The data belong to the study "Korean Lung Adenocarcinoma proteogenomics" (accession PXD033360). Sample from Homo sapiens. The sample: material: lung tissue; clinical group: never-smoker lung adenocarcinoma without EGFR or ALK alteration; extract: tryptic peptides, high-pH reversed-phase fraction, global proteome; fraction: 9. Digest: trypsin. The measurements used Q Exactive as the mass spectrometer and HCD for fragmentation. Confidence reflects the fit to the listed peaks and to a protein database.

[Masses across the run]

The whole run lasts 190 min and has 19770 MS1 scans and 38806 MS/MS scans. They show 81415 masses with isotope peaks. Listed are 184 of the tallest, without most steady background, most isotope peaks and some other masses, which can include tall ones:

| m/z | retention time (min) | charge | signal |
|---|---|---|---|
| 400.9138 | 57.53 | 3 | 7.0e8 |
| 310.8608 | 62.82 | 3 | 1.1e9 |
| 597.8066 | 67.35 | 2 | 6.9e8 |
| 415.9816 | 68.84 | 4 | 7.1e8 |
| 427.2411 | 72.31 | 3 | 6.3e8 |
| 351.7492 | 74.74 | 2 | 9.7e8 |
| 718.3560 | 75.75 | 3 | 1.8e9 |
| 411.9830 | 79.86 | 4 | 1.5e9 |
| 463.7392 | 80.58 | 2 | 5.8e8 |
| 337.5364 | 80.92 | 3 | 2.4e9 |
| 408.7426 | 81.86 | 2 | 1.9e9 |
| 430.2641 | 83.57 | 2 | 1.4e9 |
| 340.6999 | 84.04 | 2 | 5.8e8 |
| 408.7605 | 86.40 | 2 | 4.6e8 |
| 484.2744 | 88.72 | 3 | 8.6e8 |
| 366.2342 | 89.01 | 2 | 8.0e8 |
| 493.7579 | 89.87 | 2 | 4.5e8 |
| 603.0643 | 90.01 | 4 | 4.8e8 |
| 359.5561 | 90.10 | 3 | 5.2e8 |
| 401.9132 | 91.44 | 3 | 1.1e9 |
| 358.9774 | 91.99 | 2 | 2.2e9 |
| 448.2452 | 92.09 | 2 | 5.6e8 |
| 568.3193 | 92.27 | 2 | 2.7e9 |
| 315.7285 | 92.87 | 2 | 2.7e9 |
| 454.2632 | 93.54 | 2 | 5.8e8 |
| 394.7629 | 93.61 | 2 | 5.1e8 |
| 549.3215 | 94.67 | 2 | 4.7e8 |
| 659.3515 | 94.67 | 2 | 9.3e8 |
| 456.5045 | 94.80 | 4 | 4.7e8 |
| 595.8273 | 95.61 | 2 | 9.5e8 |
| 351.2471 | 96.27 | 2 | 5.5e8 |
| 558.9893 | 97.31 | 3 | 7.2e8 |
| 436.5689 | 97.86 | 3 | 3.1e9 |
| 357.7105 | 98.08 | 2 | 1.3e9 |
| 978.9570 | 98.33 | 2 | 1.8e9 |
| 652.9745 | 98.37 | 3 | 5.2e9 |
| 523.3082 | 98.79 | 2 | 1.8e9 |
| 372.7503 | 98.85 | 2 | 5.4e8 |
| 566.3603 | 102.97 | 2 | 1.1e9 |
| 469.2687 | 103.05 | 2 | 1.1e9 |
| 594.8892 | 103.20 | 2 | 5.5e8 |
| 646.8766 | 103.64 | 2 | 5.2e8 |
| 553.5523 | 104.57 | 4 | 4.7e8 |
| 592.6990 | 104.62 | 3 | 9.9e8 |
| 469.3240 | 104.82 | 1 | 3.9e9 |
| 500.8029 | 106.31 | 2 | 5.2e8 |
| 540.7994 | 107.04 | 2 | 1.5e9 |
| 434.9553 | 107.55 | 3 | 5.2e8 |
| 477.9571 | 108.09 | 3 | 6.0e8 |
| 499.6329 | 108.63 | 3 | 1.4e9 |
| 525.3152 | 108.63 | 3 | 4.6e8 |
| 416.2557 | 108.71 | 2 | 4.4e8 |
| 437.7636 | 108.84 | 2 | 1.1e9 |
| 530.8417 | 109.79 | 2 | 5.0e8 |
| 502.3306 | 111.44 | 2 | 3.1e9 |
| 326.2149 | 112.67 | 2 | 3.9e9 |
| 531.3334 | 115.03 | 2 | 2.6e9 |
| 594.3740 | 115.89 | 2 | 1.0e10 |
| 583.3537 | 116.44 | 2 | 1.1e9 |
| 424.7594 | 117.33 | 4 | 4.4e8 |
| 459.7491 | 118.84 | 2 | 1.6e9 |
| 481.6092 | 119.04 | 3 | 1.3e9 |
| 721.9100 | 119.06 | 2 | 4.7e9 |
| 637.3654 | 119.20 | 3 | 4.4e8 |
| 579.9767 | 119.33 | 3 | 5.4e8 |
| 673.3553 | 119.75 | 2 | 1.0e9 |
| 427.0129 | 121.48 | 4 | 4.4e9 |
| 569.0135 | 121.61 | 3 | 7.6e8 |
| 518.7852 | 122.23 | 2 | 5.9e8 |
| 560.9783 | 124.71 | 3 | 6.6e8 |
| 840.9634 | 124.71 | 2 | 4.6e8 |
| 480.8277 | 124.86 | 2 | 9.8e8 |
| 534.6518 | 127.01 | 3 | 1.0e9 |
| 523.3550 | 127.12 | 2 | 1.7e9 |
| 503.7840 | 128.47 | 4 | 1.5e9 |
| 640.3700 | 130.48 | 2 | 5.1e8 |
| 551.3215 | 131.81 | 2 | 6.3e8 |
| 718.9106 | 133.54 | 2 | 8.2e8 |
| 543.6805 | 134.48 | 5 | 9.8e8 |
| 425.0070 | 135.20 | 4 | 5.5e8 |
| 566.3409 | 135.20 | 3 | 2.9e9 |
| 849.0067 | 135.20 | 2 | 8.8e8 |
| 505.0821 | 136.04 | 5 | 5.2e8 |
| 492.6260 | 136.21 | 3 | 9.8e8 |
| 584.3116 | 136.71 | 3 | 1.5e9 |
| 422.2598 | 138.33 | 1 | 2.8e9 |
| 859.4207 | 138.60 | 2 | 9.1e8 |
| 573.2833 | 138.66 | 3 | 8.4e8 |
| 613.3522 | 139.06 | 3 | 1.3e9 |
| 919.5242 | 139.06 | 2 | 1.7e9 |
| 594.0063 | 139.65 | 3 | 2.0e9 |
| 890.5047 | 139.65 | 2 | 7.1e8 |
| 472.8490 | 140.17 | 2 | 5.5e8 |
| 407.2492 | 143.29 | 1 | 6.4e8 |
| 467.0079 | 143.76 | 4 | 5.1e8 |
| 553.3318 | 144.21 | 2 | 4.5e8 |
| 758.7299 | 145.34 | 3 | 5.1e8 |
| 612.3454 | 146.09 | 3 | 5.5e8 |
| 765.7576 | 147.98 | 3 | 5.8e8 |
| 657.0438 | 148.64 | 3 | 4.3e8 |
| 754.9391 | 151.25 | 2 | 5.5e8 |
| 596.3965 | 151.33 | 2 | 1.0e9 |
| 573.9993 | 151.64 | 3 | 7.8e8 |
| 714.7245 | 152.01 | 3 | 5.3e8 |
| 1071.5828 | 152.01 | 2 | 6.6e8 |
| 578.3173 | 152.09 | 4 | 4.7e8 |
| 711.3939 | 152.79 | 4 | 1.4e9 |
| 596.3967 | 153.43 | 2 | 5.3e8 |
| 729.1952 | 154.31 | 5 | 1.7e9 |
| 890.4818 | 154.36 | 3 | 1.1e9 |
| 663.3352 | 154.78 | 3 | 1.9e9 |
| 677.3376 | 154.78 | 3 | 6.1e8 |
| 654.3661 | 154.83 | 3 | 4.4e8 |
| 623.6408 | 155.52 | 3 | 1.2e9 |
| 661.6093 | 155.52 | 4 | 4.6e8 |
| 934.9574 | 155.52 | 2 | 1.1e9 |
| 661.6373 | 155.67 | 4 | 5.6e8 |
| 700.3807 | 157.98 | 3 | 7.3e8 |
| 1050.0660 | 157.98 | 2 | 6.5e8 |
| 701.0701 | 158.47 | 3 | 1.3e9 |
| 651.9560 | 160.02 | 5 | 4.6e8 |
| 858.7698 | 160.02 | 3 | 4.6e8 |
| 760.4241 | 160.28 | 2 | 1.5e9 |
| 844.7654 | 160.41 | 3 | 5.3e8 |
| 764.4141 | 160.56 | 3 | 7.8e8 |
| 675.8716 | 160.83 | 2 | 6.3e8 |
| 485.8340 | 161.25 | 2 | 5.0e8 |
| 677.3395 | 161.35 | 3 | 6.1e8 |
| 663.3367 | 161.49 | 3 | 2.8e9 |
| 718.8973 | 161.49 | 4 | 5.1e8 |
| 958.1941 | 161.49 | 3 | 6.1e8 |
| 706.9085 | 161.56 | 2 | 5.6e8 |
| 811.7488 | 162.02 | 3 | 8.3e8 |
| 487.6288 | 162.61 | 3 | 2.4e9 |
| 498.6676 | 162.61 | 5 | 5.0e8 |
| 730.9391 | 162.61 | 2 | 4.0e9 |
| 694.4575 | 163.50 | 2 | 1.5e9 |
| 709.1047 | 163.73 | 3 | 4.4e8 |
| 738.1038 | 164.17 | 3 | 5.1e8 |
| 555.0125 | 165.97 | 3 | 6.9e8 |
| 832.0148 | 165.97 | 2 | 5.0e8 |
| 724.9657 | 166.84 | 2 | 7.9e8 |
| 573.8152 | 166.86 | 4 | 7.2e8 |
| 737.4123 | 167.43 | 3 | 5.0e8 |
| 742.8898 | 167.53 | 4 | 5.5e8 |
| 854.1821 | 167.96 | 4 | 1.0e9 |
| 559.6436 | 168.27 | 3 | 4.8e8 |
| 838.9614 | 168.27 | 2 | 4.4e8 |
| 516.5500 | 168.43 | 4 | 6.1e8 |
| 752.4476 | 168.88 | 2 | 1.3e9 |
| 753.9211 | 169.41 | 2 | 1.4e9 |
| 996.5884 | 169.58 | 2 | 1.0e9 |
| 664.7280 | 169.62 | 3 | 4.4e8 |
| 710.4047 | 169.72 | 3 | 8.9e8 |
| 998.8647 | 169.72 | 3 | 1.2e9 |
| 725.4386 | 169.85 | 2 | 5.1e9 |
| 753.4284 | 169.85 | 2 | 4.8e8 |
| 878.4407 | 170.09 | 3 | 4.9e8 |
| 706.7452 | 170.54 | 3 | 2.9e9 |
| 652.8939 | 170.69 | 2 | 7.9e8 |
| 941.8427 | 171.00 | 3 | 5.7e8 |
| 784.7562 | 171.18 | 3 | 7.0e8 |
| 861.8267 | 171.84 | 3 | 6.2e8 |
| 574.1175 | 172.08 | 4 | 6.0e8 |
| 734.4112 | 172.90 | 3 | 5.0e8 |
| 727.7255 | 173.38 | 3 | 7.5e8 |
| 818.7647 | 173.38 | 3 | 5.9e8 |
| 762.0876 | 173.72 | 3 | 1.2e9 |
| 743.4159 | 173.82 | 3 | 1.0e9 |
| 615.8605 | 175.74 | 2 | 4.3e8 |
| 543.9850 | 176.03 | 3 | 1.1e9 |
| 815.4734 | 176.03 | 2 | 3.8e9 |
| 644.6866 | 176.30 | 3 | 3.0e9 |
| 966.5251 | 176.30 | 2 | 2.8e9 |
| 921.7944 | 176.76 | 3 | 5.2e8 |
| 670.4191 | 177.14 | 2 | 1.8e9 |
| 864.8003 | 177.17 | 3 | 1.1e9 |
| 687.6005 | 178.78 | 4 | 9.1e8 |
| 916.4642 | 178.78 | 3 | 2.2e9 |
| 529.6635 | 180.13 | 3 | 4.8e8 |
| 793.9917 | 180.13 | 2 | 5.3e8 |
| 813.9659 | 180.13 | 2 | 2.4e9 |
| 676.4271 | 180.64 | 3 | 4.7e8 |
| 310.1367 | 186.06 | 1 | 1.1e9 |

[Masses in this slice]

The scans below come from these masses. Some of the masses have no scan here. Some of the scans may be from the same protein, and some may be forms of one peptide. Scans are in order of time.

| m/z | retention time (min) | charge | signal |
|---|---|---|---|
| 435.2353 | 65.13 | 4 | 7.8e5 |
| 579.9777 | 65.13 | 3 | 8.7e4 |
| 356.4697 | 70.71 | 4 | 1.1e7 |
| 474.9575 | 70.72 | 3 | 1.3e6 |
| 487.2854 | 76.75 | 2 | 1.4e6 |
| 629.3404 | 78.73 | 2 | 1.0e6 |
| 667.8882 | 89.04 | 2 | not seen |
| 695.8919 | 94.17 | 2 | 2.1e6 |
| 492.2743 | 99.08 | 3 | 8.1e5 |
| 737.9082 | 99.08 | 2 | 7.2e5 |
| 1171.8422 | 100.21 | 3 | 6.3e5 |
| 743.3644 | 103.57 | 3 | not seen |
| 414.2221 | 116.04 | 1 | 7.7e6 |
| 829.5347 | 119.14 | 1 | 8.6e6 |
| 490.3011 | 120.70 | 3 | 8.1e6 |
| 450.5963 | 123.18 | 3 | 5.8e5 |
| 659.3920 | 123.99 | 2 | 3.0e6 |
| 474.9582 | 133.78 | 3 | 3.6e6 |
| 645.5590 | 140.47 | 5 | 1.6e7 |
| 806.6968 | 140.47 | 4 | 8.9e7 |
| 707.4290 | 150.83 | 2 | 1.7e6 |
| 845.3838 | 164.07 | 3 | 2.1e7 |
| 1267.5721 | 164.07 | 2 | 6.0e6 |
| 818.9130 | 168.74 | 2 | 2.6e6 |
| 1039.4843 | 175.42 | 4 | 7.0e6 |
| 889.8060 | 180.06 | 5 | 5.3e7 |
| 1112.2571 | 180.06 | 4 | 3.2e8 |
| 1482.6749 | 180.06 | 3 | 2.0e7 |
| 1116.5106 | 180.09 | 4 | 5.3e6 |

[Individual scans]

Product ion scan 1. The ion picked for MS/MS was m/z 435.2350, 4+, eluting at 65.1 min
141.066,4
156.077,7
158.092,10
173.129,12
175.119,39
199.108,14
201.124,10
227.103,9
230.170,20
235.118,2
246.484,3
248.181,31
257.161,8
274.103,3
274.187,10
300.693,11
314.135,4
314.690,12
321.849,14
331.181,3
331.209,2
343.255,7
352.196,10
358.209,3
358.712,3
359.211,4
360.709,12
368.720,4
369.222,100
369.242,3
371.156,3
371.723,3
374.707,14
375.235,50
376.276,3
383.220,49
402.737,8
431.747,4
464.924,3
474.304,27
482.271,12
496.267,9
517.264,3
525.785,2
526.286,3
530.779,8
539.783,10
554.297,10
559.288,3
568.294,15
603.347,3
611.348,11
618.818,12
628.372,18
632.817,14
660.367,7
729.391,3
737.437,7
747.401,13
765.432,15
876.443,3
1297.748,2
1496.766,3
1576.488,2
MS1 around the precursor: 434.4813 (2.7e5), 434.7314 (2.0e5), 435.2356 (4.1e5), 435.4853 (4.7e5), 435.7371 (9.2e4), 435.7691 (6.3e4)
Fragment ions: y1-17 (158.092), int(VT-28) (173.129), y1 (175.119), int(PE-28) (199.108), int(VT) (201.124), int(PE) (227.103), cleaved tag (230.170), int(HP) (235.118), y2-17 (257.161), int(ESG) (274.103), y2 (274.187), int(PES) (314.135), b3^2 (314.690), b6^3 (331.181), y3-17 (358.209), int(PESG) (371.156), b4-17^2 (374.707), y3 (375.235), b4^2 (383.220), b5^2 (431.747), y4 (474.304), b6^2 (496.267), b7-18^2 (530.779), b7^2 (539.783), b8-18^2 (559.288), b8^2 (568.294), y5 (603.347), b3-17 (611.348), b3 (628.372), b9^2 (632.817), y6 (660.367), y7-18 (729.391), a4 (737.437), y7 (747.401), b4 (765.432), y8 (876.443)
Best hit: [+229.1629]-RQNHPESGEVTVR (confidence 99%)

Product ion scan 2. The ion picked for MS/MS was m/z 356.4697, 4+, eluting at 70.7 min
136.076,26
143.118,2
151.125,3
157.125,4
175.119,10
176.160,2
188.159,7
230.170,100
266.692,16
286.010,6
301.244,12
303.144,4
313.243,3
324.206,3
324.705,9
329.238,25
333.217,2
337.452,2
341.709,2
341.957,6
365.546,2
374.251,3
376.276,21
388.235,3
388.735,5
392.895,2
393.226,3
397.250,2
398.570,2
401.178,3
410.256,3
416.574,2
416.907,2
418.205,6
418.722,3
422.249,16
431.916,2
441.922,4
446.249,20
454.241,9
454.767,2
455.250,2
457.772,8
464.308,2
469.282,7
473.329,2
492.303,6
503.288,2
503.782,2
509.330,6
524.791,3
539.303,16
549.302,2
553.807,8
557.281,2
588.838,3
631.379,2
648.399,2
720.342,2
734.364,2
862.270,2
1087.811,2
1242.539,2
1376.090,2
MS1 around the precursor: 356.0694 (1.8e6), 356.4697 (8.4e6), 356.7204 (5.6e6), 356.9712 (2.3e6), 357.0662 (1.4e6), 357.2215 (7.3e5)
Fragment ions: immonium Y (136.076), cleaved tag (230.170), y2^2 (266.692), a1 (301.244), y3^2 (324.206), b3^2 (324.705), b1 (329.238), y6^3 (365.546), y1 (376.276), y4^2 (388.235), b4^2 (388.735), b5^2 (446.249), y5-17^2 (457.772), a2 (464.308), b2 (492.303), y6-17^2 (539.303), b3-17 (631.379), b3 (648.399)
Best hit: [+229.1629]-VYRQDRK[+229.1629] (confidence 99%)

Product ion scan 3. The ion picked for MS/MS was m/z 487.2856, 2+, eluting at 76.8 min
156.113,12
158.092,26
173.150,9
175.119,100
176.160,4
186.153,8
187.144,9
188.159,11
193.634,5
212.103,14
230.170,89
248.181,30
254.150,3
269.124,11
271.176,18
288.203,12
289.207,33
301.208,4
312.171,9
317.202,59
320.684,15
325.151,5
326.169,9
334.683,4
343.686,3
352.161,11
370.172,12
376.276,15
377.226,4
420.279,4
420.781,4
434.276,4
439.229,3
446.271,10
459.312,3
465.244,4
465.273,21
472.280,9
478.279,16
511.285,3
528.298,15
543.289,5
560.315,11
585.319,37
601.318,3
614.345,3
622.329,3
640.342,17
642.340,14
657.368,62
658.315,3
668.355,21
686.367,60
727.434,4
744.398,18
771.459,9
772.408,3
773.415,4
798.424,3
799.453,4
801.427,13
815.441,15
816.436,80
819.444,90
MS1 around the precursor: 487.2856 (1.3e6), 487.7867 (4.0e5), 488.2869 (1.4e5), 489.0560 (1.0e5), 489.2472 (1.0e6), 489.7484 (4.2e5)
Fragment ions: y1-17 (158.092), y1 (175.119), int(PN) (212.103), cleaved tag (230.170), int(PNG) (269.124), y2-17 (271.176), y2 (288.203), a1 (289.207), b1 (317.202), int(PNGT) (370.172), y4 (446.271), precursor-18^2 (478.279), b3 (528.298), y5-17 (543.289), y5 (560.315), b4 (585.319), y6-17 (640.342), y6 (657.368), b5-18 (668.355), b5 (686.367), a6 (771.459), b6 (799.453)
Best hit: [+229.1629]-SPNGTIR (confidence 99%)

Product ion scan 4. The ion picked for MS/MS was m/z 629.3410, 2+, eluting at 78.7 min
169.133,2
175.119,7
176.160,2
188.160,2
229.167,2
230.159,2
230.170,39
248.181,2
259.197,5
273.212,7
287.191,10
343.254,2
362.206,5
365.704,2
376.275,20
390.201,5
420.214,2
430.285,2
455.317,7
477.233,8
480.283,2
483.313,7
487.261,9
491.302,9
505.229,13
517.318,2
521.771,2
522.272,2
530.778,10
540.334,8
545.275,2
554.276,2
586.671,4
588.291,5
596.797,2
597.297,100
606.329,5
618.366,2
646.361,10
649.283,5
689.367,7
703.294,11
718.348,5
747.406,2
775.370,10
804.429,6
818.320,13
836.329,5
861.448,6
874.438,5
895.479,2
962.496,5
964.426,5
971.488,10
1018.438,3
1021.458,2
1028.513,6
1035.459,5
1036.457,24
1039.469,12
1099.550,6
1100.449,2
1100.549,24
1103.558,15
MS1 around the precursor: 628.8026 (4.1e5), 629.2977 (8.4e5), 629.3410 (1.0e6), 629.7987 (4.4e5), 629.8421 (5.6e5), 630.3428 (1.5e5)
Fragment ions: y1 (175.119), cleaved tag (230.170), a1 (259.197), b1 (287.191), a3 (455.317), b3 (483.313), b4 (540.334), y8 (718.348), y9 (775.370), y10 (874.438), b9 (895.479), y11 (971.488)
Best hit: [+229.1629]-GPVGPSGGGSTR (confidence 99%)

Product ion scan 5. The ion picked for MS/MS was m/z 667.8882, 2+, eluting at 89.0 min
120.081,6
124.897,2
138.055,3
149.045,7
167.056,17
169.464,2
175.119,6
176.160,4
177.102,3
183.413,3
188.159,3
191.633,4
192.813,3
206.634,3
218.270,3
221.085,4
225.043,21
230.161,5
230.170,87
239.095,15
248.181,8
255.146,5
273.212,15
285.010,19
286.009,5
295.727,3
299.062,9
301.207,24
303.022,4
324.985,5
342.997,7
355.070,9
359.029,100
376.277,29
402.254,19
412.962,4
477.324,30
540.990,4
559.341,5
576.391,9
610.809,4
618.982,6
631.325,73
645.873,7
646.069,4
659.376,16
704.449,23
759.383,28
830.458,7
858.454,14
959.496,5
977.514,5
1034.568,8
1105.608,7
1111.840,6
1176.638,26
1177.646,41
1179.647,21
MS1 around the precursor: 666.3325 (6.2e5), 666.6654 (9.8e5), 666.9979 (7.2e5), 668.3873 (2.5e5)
Fragment ions: cleaved tag (230.170), a1 (273.212), b1 (301.207), y1 (376.277), b2 (402.254), y2 (477.324), y3 (576.391), b4 (631.325), precursor-17^2 (659.376), y4 (704.449), b5 (759.383), a6 (830.458), b6 (858.454), b7 (959.496), y7 (1034.568)
Best hit: [+229.1629]-ATNDQVTK[+229.1629] (confidence 99%)

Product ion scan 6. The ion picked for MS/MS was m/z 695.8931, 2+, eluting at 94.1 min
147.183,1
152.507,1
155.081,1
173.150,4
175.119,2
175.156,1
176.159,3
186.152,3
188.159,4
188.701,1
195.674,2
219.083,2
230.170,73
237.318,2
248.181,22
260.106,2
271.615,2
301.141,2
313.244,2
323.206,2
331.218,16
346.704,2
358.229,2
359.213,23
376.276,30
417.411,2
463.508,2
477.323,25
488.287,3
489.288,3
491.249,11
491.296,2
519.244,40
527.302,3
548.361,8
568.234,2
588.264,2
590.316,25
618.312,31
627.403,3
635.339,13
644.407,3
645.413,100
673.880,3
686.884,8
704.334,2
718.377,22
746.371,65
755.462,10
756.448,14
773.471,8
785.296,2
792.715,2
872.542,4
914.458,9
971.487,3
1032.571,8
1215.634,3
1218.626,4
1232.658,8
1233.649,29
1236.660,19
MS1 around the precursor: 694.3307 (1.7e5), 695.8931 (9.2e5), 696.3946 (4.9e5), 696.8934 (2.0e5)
Fragment ions: cleaved tag (230.170), int(C[+57.0215]V) (260.106), a1 (331.218), b1 (359.213), y1 (376.276), y2 (477.323), a2 (491.249), b2 (519.244), y3 (548.361), a3 (590.316), b3 (618.312), y4-18 (627.403), y4 (645.413), precursor-18^2 (686.884), a4 (718.377), b4 (746.371), y5-18 (755.462), y5-17 (756.448), y5 (773.471), y6 (872.542), b6 (914.458), y7 (1032.571)
Best hit: [+229.1629]-EC[+57.0215]VQPATK[+229.1629] (confidence 99%)

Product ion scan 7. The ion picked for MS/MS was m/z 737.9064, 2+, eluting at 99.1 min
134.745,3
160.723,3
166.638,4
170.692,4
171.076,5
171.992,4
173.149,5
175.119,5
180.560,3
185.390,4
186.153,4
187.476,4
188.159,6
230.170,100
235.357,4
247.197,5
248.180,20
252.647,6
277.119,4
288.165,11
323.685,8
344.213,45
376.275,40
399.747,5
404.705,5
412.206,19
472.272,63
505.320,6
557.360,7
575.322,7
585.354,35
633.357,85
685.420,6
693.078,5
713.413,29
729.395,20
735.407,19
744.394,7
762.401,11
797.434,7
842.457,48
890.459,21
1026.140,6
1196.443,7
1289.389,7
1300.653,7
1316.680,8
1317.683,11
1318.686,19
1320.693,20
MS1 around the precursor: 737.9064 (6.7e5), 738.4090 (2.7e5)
Fragment ions: cleaved tag (230.170), b1 (344.213), y1 (376.275), b2 (472.272), a3 (557.360), b3 (585.354), y3 (633.357), a4 (685.420), b4 (713.413), precursor-17^2 (729.395), y4-18 (744.394), y4 (762.401), b5 (842.457), y5 (890.459)
Best hit: [+229.1629]-NQIQEPC[+57.0215]K[+229.1629] (confidence 99%)

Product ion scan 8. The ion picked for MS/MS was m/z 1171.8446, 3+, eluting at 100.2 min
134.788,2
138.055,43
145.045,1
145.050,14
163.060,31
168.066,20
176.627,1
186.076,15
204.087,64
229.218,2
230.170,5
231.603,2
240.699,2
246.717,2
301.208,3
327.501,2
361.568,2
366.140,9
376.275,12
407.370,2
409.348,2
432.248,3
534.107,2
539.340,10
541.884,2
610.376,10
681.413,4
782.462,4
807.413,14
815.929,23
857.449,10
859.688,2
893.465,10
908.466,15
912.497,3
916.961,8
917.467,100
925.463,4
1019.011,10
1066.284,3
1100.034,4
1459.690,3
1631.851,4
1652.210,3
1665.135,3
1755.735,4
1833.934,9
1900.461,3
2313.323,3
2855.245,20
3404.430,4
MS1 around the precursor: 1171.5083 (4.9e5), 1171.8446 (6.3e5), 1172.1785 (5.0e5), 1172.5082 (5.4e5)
Fragment ions: oxonium HexNAc fragment (138.055), oxonium HexNAc-2H2O (168.066), oxonium HexNAc-H2O (186.076), oxonium HexNAc (204.087), cleaved tag (230.170), b1 (301.208), oxonium HexHexNAc (366.140), y1 (376.275), b2 (432.248), y2 (539.340), y3 (610.376), y4 (681.413), y5 (782.462), Y0^2 (815.929), Y1^2 (917.467), Y2^2 (1019.011), Y3^2 (1100.034), Y1 (1833.934)
Best hit: [+229.1629]-AMSSNETAAYK[+229.1629] with an N-glycan of about 1882 Da, composition not settled, taking the precursor as the M+1 isotope peak (confidence 90%)

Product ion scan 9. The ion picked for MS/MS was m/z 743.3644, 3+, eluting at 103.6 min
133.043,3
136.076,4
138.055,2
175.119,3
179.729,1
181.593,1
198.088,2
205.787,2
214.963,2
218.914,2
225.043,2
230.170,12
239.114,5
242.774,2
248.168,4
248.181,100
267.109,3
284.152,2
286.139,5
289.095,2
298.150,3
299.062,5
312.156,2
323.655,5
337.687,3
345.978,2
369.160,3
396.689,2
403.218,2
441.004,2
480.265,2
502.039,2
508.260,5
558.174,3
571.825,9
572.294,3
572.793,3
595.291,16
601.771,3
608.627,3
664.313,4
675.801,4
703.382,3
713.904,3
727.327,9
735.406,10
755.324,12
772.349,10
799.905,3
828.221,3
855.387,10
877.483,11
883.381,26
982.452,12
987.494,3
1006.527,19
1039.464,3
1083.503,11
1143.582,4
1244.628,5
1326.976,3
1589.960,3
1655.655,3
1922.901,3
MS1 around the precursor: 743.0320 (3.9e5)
Fragment ions: no assignments
Best hit: no confident match

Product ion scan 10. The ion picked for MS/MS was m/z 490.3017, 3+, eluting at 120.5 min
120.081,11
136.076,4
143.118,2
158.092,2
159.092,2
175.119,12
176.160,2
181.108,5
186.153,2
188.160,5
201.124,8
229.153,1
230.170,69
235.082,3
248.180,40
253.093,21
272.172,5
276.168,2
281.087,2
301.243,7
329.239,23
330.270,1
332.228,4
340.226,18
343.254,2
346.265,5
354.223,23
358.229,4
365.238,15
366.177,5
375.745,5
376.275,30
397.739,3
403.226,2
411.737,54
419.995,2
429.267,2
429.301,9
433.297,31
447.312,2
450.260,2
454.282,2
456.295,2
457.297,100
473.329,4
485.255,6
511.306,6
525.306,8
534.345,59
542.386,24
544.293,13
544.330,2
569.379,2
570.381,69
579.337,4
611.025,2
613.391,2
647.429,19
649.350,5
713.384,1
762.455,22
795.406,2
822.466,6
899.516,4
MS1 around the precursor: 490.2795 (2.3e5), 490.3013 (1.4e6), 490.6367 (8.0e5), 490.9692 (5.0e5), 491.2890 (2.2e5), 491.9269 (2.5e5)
Fragment ions: cleaved tag (230.170), int(HD) (253.093), a1 (301.243), b1 (329.239), b4^2 (354.223), int(IHD) (366.177), y1 (376.275), b5-17^2 (403.226), b5^2 (411.737), a2 (429.301), y2 (433.297), y6^2 (450.260), b2 (457.297), y3 (534.345), a3 (542.386), b3 (570.381), y4 (647.429), y5 (762.455), b5 (822.466), y6 (899.516)
Best hit: [+229.1629]-VQIHDITGK[+229.1629] (confidence 99%)

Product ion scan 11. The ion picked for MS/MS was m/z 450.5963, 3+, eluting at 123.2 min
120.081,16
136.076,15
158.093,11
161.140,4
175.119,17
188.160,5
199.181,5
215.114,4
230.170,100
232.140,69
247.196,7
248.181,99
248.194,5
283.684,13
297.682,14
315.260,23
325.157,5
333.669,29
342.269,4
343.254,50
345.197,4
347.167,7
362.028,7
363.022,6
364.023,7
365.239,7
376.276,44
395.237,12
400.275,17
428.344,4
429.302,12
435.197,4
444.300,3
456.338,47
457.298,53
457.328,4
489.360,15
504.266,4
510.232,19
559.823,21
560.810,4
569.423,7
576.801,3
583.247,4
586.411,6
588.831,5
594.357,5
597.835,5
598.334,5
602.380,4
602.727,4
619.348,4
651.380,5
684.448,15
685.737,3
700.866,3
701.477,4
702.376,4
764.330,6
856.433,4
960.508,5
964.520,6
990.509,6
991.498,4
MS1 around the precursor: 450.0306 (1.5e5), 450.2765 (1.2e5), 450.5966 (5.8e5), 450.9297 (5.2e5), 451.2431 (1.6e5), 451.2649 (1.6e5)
Fragment ions: immonium Y (136.076), y1-17 (158.093), y1 (175.119), y2-17 (215.114), cleaved tag (230.170), y2 (232.140), a1 (315.260), y5-17^2 (325.157), y5^2 (333.669), b1 (343.254), y3 (347.167), a2 (428.344), int(DRY) (435.197), b2 (456.338), y8^2 (504.266), y4 (510.232), b7^2 (559.823), b3 (569.423), b4 (684.448), y6-17 (764.330), y8-17 (990.509)
Best hit: [+229.1629]-ILIDRYDGR (confidence 99%)

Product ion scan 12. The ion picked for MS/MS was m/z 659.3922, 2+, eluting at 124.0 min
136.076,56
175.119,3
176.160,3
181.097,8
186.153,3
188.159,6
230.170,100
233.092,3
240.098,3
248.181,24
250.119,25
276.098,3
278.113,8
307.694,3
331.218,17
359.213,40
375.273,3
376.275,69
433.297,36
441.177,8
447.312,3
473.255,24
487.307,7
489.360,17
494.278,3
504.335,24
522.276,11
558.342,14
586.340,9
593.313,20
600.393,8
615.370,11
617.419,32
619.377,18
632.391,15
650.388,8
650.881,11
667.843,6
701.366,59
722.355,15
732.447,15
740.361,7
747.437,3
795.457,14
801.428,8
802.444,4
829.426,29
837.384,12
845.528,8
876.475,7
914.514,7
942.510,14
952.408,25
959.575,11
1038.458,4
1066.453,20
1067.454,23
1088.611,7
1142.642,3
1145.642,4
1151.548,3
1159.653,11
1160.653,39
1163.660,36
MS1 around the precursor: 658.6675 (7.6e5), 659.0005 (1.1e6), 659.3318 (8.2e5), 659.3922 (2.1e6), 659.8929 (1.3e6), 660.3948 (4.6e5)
Fragment ions: cleaved tag (230.170), a1 (331.218), b1 (359.213), y1 (376.275), b2 (473.255), y2 (489.360), a3 (558.342), b3 (586.340), y3-17 (600.393), y3 (617.419), precursor-18^2 (650.388), precursor-17^2 (650.881), b4 (701.366), y4 (732.447), a5 (801.428), b5 (829.426), y5 (845.528), a6 (914.514), b6 (942.510), y6 (959.575)
Best hit: [+229.1629]-ENLDQLK[+229.1629] (confidence 99%)
Looks chimeric with: [+229.1629]-EYAEDDNIYQQK[+229.1629] (3+, m/z 658.66): y2 (504.335), b2 (522.276), b3 (593.313), y3 (632.391), b4 (722.355), y4 (795.457), b5 (837.384), b6 (952.408), b7 (1066.453)

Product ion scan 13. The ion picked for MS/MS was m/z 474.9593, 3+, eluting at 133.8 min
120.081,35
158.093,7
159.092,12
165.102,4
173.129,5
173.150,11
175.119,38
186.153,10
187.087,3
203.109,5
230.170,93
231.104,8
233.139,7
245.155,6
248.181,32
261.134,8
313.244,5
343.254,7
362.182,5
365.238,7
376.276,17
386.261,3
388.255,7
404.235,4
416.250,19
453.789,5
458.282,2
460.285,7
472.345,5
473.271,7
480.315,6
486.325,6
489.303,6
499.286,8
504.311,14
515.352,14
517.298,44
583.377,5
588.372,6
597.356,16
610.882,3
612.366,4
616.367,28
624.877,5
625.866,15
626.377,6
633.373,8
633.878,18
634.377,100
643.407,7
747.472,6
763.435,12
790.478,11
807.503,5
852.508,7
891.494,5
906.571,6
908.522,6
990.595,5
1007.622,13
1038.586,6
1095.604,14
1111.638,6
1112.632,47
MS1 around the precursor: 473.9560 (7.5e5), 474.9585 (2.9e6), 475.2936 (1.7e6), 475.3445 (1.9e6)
Fragment ions: immonium F (120.081), y1-17 (158.093), immonium W (159.092), y1 (175.119), cleaved tag (230.170), a1 (388.255), b1 (416.250), y5^2 (453.789), a2 (489.303), b2-18 (499.286), y6^2 (504.311), y2-17 (515.352), b2 (517.298), a3 (588.372), b3 (616.367), b6^2 (624.877), y3-17 (643.407), b4 (763.435), y4-17 (790.478), y4 (807.503), b5 (891.494), y5 (906.571), y6-17 (990.595), y6 (1007.622)
Best hit: [+229.1629]-WTVFQK[+229.1629]R (confidence 99%)

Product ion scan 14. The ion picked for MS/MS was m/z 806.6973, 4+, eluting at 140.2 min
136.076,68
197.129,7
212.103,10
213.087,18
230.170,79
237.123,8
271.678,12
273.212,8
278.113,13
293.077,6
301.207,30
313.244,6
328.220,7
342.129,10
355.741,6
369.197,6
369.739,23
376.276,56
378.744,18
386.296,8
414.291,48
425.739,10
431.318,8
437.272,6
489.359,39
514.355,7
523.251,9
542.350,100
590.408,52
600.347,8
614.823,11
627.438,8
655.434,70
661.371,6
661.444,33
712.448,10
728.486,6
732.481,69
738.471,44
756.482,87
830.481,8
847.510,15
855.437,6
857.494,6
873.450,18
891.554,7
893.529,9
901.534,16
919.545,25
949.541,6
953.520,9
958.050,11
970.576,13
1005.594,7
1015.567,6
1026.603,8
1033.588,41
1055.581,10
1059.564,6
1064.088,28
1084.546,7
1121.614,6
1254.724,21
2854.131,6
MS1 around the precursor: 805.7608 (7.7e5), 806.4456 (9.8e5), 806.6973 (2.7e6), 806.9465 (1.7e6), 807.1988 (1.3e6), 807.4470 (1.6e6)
Fragment ions: immonium Y (136.076), int(NP) (212.103), int(PD) (213.087), cleaved tag (230.170), a1 (273.212), int(YN) (278.113), b1 (301.207), int(PDE) (342.129), y1 (376.276), a2 (386.296), b2 (414.291), y2 (489.359), a3 (514.355), b3 (542.350), y3 (590.408), a4 (627.438), b4 (655.434), int(ESSK[+229.1629]) (661.371), y4 (661.444), a5 (728.486), y5 (732.481), b5-18 (738.471), b5 (756.482), y6-17 (830.481), y6 (847.510), int(PDESSK[+229.1629]) (873.450), a6 (891.554), b6-18 (901.534), b6 (919.545), b13^2 (953.520), a7 (1005.594), b7 (1033.588), y10-64 (1254.724)
Best hit: [+229.1629]-AIQLTYNPDESSK[+229.1629]PNM[+15.9949]IDAATLK[+229.1629] (confidence 90%)

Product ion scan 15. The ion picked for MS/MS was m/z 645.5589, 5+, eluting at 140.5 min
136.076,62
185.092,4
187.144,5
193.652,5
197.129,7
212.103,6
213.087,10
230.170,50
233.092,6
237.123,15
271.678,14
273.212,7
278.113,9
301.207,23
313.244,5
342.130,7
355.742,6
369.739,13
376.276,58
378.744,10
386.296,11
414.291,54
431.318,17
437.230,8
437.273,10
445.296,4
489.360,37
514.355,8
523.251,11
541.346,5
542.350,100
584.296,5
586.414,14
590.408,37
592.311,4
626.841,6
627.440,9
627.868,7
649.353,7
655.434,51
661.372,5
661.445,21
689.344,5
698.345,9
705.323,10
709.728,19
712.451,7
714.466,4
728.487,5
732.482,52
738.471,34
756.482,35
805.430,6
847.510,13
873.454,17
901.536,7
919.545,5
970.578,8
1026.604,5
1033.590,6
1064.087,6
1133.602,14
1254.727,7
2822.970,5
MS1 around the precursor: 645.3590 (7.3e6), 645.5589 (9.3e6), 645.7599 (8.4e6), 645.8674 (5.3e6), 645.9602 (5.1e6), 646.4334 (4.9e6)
Same neutral mass as scan 14, in a different charge state and at about the same time. Recurring here: scan 14's b6, b7, y1, y2, y3, y4, y5 and y6.
Fragment ions: immonium Y (136.076), int(PD-28) (185.092), int(NP) (212.103), int(PD) (213.087), cleaved tag (230.170), a1 (273.212), int(YN) (278.113), b1 (301.207), int(PDE) (342.130), y1 (376.276), a2 (386.296), b2 (414.291), int(SK[+229.1629]) (445.296), y2 (489.360), a3 (514.355), b3 (542.350), y3 (590.408), a4 (627.440), b4 (655.434), int(ESSK[+229.1629]) (661.372), y4 (661.445), y5-18 (714.466), a5 (728.487), y5 (732.482), b5-18 (738.471), b5 (756.482), y6 (847.510), int(PDESSK[+229.1629]) (873.454), b6-18 (901.536), b6 (919.545), b7 (1033.590), y10-64 (1254.727)
Best hit: [+229.1629]-AIQLTYNPDESSK[+229.1629]PNM[+15.9949]IDAATLK[+229.1629] (confidence 90%)

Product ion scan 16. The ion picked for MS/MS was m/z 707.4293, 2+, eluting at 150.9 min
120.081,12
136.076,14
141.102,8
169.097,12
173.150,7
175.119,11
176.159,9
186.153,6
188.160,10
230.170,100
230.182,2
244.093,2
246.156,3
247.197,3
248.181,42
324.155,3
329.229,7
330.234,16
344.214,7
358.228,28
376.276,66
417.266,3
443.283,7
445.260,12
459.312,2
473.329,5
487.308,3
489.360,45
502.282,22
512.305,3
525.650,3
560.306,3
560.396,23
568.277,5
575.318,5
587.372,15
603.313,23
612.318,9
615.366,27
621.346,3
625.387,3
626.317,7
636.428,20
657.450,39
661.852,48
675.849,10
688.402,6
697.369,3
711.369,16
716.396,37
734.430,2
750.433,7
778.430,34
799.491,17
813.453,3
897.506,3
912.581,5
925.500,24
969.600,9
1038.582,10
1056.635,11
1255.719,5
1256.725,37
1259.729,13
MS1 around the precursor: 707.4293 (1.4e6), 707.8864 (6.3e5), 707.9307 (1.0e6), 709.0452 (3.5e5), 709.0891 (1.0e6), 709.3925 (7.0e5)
Fragment ions: immonium F (120.081), immonium Y (136.076), cleaved tag (230.170), a1 (330.234), b1 (358.228), y1 (376.276), a2 (417.266), b2 (445.260), y2 (489.360), b3 (502.282), a4 (587.372), b4 (615.366), y3 (636.428), a5 (750.433), b5 (778.430), y4 (799.491), a6 (897.506), y5 (912.581), b6 (925.500), y6 (969.600), b7 (1038.582), y7 (1056.635)
Best hit: [+229.1629]-QSGLYFIK[+229.1629] (confidence 99%)

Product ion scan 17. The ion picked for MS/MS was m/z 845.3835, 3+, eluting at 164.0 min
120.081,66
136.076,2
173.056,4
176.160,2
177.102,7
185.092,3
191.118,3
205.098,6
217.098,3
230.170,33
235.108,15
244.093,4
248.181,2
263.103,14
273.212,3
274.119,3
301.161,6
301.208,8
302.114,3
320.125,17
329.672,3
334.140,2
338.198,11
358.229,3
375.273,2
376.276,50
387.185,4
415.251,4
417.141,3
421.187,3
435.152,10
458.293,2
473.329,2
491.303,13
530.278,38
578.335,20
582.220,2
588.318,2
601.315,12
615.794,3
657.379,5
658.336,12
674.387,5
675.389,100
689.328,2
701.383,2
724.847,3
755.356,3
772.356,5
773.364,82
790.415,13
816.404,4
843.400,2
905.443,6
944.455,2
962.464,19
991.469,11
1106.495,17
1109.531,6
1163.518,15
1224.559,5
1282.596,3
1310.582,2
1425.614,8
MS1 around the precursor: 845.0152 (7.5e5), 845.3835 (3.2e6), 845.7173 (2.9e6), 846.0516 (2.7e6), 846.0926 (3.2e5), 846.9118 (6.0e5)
Fragment ions: immonium F (120.081), int(GD) (173.056), int(GF-28) (177.102), int(PS) (185.092), int(GF) (205.098), cleaved tag (230.170), int(FD-28) (235.108), int(GDA) (244.093), int(FD) (263.103), a1 (273.212), b1 (301.208), int(FDG) (320.125), int(DAF) (334.140), y4^2 (338.198), b2 (358.229), y1 (376.276), b3 (415.251), int(DGFD) (435.152), y2 (491.303), b4 (530.278), y3 (578.335), b5 (601.315), y4-18 (657.379), b6 (658.336), y4 (675.389), b7-18 (755.356), b7 (773.364), y5 (790.415), y6 (905.443), y7-18 (944.455), y7 (962.464), b9 (991.469), b10 (1106.495), y8 (1109.531), b11 (1163.518), y9 (1224.559), a12 (1282.596), b12 (1310.582), b13 (1425.614)
Best hit: [+229.1629]-AGGDAGDAFDGFDFGDDPSDK[+229.1629] (confidence 99%)

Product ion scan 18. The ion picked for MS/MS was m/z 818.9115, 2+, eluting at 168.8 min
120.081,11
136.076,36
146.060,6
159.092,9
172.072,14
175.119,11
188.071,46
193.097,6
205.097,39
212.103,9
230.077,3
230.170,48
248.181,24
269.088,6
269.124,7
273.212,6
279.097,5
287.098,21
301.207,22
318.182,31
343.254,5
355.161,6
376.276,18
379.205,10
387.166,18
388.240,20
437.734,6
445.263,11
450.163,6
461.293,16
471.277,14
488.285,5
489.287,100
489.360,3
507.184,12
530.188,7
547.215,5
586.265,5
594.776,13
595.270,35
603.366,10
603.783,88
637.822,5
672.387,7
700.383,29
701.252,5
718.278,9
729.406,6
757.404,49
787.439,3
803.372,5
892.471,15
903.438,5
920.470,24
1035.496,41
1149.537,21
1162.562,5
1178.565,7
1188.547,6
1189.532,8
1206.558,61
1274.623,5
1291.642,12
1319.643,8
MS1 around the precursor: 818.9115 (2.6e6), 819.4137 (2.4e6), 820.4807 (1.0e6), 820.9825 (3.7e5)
Fragment ions: immonium Y (136.076), immonium W (159.092), int(NG) (172.072), y1 (205.097), int(PN) (212.103), int(DN) (230.077), cleaved tag (230.170), int(PNG) (269.124), a1 (273.212), int(YD) (279.097), int(DNG) (287.098), b1 (301.207), y2 (318.182), b2 (388.240), int(NGYD) (450.163), a3 (461.293), b3-18 (471.277), y4 (488.285), b3 (489.287), int(PNGYD) (547.215), a5 (672.387), b5 (700.383), a6 (729.406), b6 (757.404), a7 (892.471), b7-17 (903.438), b7 (920.470), b8 (1035.496), b9 (1149.537), a10 (1178.565), b10-18 (1188.547), b10-17 (1189.532), b10 (1206.558), a11 (1291.642), b11 (1319.643)
Best hit: [+229.1629]-ASTPNGYDNGIIW (confidence 99%)

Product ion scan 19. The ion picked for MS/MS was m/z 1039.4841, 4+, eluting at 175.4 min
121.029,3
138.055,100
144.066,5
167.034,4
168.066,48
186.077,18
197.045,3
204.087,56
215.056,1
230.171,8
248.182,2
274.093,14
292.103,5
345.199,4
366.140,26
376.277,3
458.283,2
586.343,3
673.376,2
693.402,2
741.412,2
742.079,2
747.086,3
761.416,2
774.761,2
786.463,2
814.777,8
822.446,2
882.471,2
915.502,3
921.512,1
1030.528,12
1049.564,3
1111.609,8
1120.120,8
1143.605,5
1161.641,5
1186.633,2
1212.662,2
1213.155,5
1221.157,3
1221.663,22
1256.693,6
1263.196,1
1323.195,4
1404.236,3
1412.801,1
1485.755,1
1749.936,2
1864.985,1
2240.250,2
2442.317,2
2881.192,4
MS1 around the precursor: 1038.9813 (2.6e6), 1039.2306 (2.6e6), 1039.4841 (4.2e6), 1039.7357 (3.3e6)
Fragment ions: oxonium HexNAc fragment (138.055), oxonium HexNAc fragment (144.066), oxonium HexNAc-2H2O (168.066), oxonium HexNAc-H2O (186.077), oxonium HexNAc (204.087), cleaved tag (230.171), oxonium NeuAc-H2O (274.093), oxonium NeuAc (292.103), b1 (345.199), oxonium HexHexNAc (366.140), y1 (376.277), b2 (458.283), b3 (586.343), b4 (673.376), Y0^3 (747.086), b11^2 (761.416), b5 (786.463), Y1^3 (814.777), y13-18^2 (882.471), b6 (915.502), b7 (1030.528), Y0^2 (1120.120), b8 (1143.605), Y1^2 (1221.663), b9 (1256.693), Y2^2 (1323.195), Y3^2 (1404.236), b13 (1749.936), Y1 (2442.317)
Best hit: [+229.1629]-DLQSLEDILHQVEN[+1913.6770]K[+229.1629] isolated at M+2 (confidence 90%)

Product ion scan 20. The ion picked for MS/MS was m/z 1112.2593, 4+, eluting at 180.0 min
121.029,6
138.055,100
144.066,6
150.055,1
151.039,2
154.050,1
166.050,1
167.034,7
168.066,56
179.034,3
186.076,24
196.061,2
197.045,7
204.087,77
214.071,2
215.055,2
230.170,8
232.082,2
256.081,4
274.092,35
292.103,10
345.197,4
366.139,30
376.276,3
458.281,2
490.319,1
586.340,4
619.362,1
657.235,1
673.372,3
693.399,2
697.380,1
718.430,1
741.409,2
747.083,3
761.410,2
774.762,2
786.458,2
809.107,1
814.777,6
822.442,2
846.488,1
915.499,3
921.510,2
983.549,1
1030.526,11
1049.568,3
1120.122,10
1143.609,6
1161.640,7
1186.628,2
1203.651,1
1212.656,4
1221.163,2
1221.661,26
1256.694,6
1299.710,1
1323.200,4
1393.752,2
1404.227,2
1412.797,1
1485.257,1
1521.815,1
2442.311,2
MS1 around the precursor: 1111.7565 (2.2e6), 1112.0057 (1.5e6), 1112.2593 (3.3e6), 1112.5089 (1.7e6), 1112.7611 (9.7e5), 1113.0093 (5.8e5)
Fragment ions: oxonium HexNAc fragment (138.055), oxonium HexNAc fragment (144.066), oxonium HexNAc-2H2O (168.066), oxonium HexNAc-H2O (186.076), oxonium HexNAc (204.087), cleaved tag (230.170), oxonium NeuAc-H2O (274.092), oxonium NeuAc (292.103), b1 (345.197), oxonium HexHexNAc (366.139), y1 (376.276), b2 (458.281), y2 (490.319), b3 (586.340), y3 (619.362), oxonium HexHexNAcNeuAc (657.235), b4 (673.372), b10^2 (697.380), y4 (718.430), Y0^3 (747.083), b11^2 (761.410), b5 (786.458), Y1^3 (814.777), y5 (846.488), b6 (915.499), y6 (983.549), b7 (1030.526), Y0^2 (1120.122), b8 (1143.609), Y1^2 (1221.661), b9 (1256.694), Y2^2 (1323.200), b10 (1393.752), Y3^2 (1404.227), Y4^2 (1485.257), b11 (1521.815), Y1 (2442.311)
Best hit: [+229.1629]-DLQSLEDILHQVEN[+2204.7724]K[+229.1629] isolated at M+2 (confidence 90%)

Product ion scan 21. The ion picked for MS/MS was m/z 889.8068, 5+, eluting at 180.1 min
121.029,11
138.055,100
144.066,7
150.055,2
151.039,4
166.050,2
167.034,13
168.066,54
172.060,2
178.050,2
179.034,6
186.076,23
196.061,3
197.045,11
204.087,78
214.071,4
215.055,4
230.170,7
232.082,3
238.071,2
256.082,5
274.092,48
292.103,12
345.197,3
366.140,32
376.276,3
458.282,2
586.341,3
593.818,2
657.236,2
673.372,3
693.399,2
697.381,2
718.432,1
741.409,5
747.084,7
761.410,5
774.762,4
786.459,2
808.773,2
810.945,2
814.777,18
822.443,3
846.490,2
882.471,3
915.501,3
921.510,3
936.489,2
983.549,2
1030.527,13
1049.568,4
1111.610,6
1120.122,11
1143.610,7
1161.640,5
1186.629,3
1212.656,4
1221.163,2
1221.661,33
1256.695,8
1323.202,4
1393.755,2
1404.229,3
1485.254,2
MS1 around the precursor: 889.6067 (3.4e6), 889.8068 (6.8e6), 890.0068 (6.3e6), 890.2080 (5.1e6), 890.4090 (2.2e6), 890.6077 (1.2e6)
Fragment ions: oxonium HexNAc fragment (138.055), oxonium HexNAc fragment (144.066), oxonium HexNAc-2H2O (168.066), oxonium HexNAc-H2O (186.076), oxonium HexNAc (204.087), cleaved tag (230.170), oxonium NeuAc-H2O (274.092), oxonium NeuAc (292.103), b1 (345.197), oxonium HexHexNAc (366.140), y1 (376.276), b2 (458.282), b3 (586.341), oxonium HexHexNAcNeuAc (657.236), b4 (673.372), b10^2 (697.381), y4 (718.432), Y0^3 (747.084), b11^2 (761.410), b5 (786.459), b12^2 (810.945), Y1^3 (814.777), y5 (846.490), b6 (915.501), Y3^3 (936.489), y6 (983.549), b7 (1030.527), Y0^2 (1120.122), b8 (1143.610), Y1^2 (1221.661), b9 (1256.695), Y2^2 (1323.202), b10 (1393.755), Y3^2 (1404.229), Y4^2 (1485.254)
Best hit: [+229.1629]-DLQSLEDILHQVEN[+2204.7724]K[+229.1629] isolated at M+1 (confidence 90%)

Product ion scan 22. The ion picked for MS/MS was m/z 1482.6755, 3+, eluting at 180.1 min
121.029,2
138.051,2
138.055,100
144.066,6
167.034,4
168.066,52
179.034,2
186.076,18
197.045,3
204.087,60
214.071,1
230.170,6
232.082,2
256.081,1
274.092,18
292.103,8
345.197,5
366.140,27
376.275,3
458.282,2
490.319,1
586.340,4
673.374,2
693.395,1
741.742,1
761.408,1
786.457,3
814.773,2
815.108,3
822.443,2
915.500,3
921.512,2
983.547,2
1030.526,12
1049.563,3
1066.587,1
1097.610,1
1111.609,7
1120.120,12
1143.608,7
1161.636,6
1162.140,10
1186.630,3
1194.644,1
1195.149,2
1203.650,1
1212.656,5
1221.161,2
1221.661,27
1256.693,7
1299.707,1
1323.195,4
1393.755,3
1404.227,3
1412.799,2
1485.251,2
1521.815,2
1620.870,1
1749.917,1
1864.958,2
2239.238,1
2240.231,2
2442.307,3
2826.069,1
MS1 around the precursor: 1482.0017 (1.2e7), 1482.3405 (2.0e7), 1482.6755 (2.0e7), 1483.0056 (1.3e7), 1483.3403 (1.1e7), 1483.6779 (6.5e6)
Fragment ions: oxonium HexNAc fragment (138.055), oxonium HexNAc fragment (144.066), oxonium HexNAc-2H2O (168.066), oxonium HexNAc-H2O (186.076), oxonium HexNAc (204.087), cleaved tag (230.170), oxonium NeuAc-H2O (274.092), oxonium NeuAc (292.103), b1 (345.197), oxonium HexHexNAc (366.140), y1 (376.275), b2 (458.282), y2 (490.319), b3 (586.340), b4 (673.374), b11^2 (761.408), b5 (786.457), Y1^3 (814.773), Y1^3 iso1 (815.108), b6 (915.500), y6 (983.547), b7 (1030.526), Y0^2 (1120.120), b8 (1143.608), Y1^2 (1221.661), b9 (1256.693), Y2^2 (1323.195), b10 (1393.755), Y3^2 (1404.227), Y4^2 (1485.251), b11 (1521.815), b12 (1620.870), b13 (1749.917), Y0 (2239.238), Y0 iso1 (2240.231), Y1 (2442.307)
Best hit: [+229.1629]-DLQSLEDILHQVEN[+2204.7724]K[+229.1629] isolated at M+2 (confidence 90%)

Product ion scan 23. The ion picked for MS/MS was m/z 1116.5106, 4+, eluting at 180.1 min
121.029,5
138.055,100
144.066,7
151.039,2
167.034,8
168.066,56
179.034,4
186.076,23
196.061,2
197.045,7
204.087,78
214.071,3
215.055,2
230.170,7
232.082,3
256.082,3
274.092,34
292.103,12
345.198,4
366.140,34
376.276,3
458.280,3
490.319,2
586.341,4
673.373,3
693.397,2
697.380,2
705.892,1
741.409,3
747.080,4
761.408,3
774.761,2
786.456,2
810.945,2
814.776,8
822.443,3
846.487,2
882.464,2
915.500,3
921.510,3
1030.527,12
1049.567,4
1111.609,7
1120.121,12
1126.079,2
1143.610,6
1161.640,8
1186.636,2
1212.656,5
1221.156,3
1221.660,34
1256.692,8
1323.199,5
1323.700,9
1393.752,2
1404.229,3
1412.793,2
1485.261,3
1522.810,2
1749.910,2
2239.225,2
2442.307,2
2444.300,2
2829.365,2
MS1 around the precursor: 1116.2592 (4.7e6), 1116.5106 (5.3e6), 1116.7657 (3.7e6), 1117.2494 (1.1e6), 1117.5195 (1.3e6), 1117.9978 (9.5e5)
Fragment ions: oxonium HexNAc fragment (138.055), oxonium HexNAc fragment (144.066), oxonium HexNAc-2H2O (168.066), oxonium HexNAc-H2O (186.076), oxonium HexNAc (204.087), cleaved tag (230.170), b1 (345.198), oxonium HexHexNAc (366.140), y1 (376.276), b2 (458.280), y2 (490.319), b3 (586.341), b4 (673.373), b10^2 (697.380), Y0^3 (747.080), b11^2 (761.408), b5 (786.456), b12^2 (810.945), Y1^3 (814.776), y5 (846.487), b6 (915.500), b7 (1030.527), Y0^2 (1120.121), b8 (1143.610), Y1^2 (1221.660), b9 (1256.692), Y2^2 (1323.199), Y2^2 iso1 (1323.700), b10 (1393.752), Y3^2 (1404.229), Y4^2 (1485.261), b13 (1749.910), Y0 (2239.225), Y1 (2442.307)
Best hit: [+229.1629]-DLQSLEDILHQVENK[+229.1629] with an N-glycan of about 2223 Da, composition not settled, taking the precursor as the M+1 isotope peak (confidence 90%)

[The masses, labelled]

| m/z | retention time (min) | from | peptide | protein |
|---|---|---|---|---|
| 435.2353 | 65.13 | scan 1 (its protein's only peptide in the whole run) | [+229.1629]-RQNHPESGEVTVR | EP300 (rests on one peptide) |
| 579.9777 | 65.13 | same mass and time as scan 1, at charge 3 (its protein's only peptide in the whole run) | [+229.1629]-RQNHPESGEVTVR | EP300 (rests on one peptide) |
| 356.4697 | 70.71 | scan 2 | [+229.1629]-VYRQDRK[+229.1629] | ATP2A2 |
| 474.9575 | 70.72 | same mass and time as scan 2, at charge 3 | [+229.1629]-VYRQDRK[+229.1629] | ATP2A2 |
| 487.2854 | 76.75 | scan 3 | [+229.1629]-SPNGTIR | IDH1 (or a close relative) |
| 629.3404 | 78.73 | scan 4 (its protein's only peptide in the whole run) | [+229.1629]-GPVGPSGGGSTR | SH3TC1 (rests on one peptide) |
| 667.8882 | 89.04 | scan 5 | [+229.1629]-ATNDQVTK[+229.1629] | IDH1 |
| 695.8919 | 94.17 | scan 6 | [+229.1629]-EC[+57.0215]VQPATK[+229.1629] | ATP2A2 |
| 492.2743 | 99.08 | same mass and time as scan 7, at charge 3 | [+229.1629]-NQIQEPC[+57.0215]K[+229.1629] | IFIH1 |
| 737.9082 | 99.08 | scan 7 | [+229.1629]-NQIQEPC[+57.0215]K[+229.1629] | IFIH1 |
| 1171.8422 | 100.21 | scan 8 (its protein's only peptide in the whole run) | [+229.1629]-AMSSNETAAYK[+229.1629] plus an N-glycan near 1882 Da; its composition is open, taking the precursor as the M+1 isotope peak | STT3B (rests on one peptide) |
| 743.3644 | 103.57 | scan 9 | unknown | - |
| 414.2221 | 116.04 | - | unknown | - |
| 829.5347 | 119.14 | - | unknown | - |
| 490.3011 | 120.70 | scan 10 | [+229.1629]-VQIHDITGK[+229.1629] | FGG |
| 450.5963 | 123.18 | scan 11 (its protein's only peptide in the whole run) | [+229.1629]-ILIDRYDGR | SFSWAP (rests on one peptide) |
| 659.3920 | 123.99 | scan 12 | [+229.1629]-ENLDQLK[+229.1629] | IFIH1 |
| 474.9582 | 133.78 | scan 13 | [+229.1629]-WTVFQK[+229.1629]R | FGG (or a close relative) |
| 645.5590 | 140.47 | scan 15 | [+229.1629]-AIQLTYNPDESSK[+229.1629]PNM[+15.9949]IDAATLK[+229.1629] | FGG |
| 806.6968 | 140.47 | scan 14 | [+229.1629]-AIQLTYNPDESSK[+229.1629]PNM[+15.9949]IDAATLK[+229.1629] | FGG |
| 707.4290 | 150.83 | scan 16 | [+229.1629]-QSGLYFIK[+229.1629] | FGG |
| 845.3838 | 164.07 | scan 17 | [+229.1629]-AGGDAGDAFDGFDFGDDPSDK[+229.1629] | FGG |
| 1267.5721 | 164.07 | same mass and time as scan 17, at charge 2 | [+229.1629]-AGGDAGDAFDGFDFGDDPSDK[+229.1629] | FGG |
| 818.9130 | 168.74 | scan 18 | [+229.1629]-ASTPNGYDNGIIW | FGG |
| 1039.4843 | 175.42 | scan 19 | [+229.1629]-DLQSLEDILHQVEN[+1913.6770]K[+229.1629] isolated at M+2 | FGG |
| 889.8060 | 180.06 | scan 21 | [+229.1629]-DLQSLEDILHQVEN[+2204.7724]K[+229.1629] isolated at M+1 | FGG |
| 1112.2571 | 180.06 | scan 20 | [+229.1629]-DLQSLEDILHQVEN[+2204.7724]K[+229.1629] isolated at M+2 | FGG |
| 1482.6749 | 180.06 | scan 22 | [+229.1629]-DLQSLEDILHQVEN[+2204.7724]K[+229.1629] isolated at M+2 | FGG |
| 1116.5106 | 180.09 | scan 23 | [+229.1629]-DLQSLEDILHQVENK[+229.1629], glycosylated (about 2223 Da of glycan, composition uncertain), taking the precursor as the M+1 isotope peak | FGG |

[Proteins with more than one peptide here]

- Scans 2 and 6: 2 peptides of Sarcoplasmic/endoplasmic reticulum calcium ATPase 2 (ATP2A2, P16615). These scans cover residues 129-135 and 996-1003 of its 1042 residues.
- Scans 3 and 5: 2 peptides of Isocitrate dehydrogenase [NADP] cytoplasmic (IDH1, O75874). These scans cover residues 51-58 and 94-100 of its 414 residues. 1 of the peptides could also come from a close relative.
- Scans 7 and 12: 2 peptides of Interferon-induced helicase C domain-containing protein 1 (IFIH1, Q9BYX4). These scans cover residues 523-537 of its 1025 residues.
- Scans 10, 13, 14, 15, 16, 17, 18, 19, 20, 21, 22 and 23: 7 peptides of Fibrinogen gamma chain (FGG, P02679). These scans cover residues 65-79, 89-111, 169-177, 189-196, 217-223, 308-328 and 383-395 of its 453 residues. 1 of the peptides could also come from a close relative.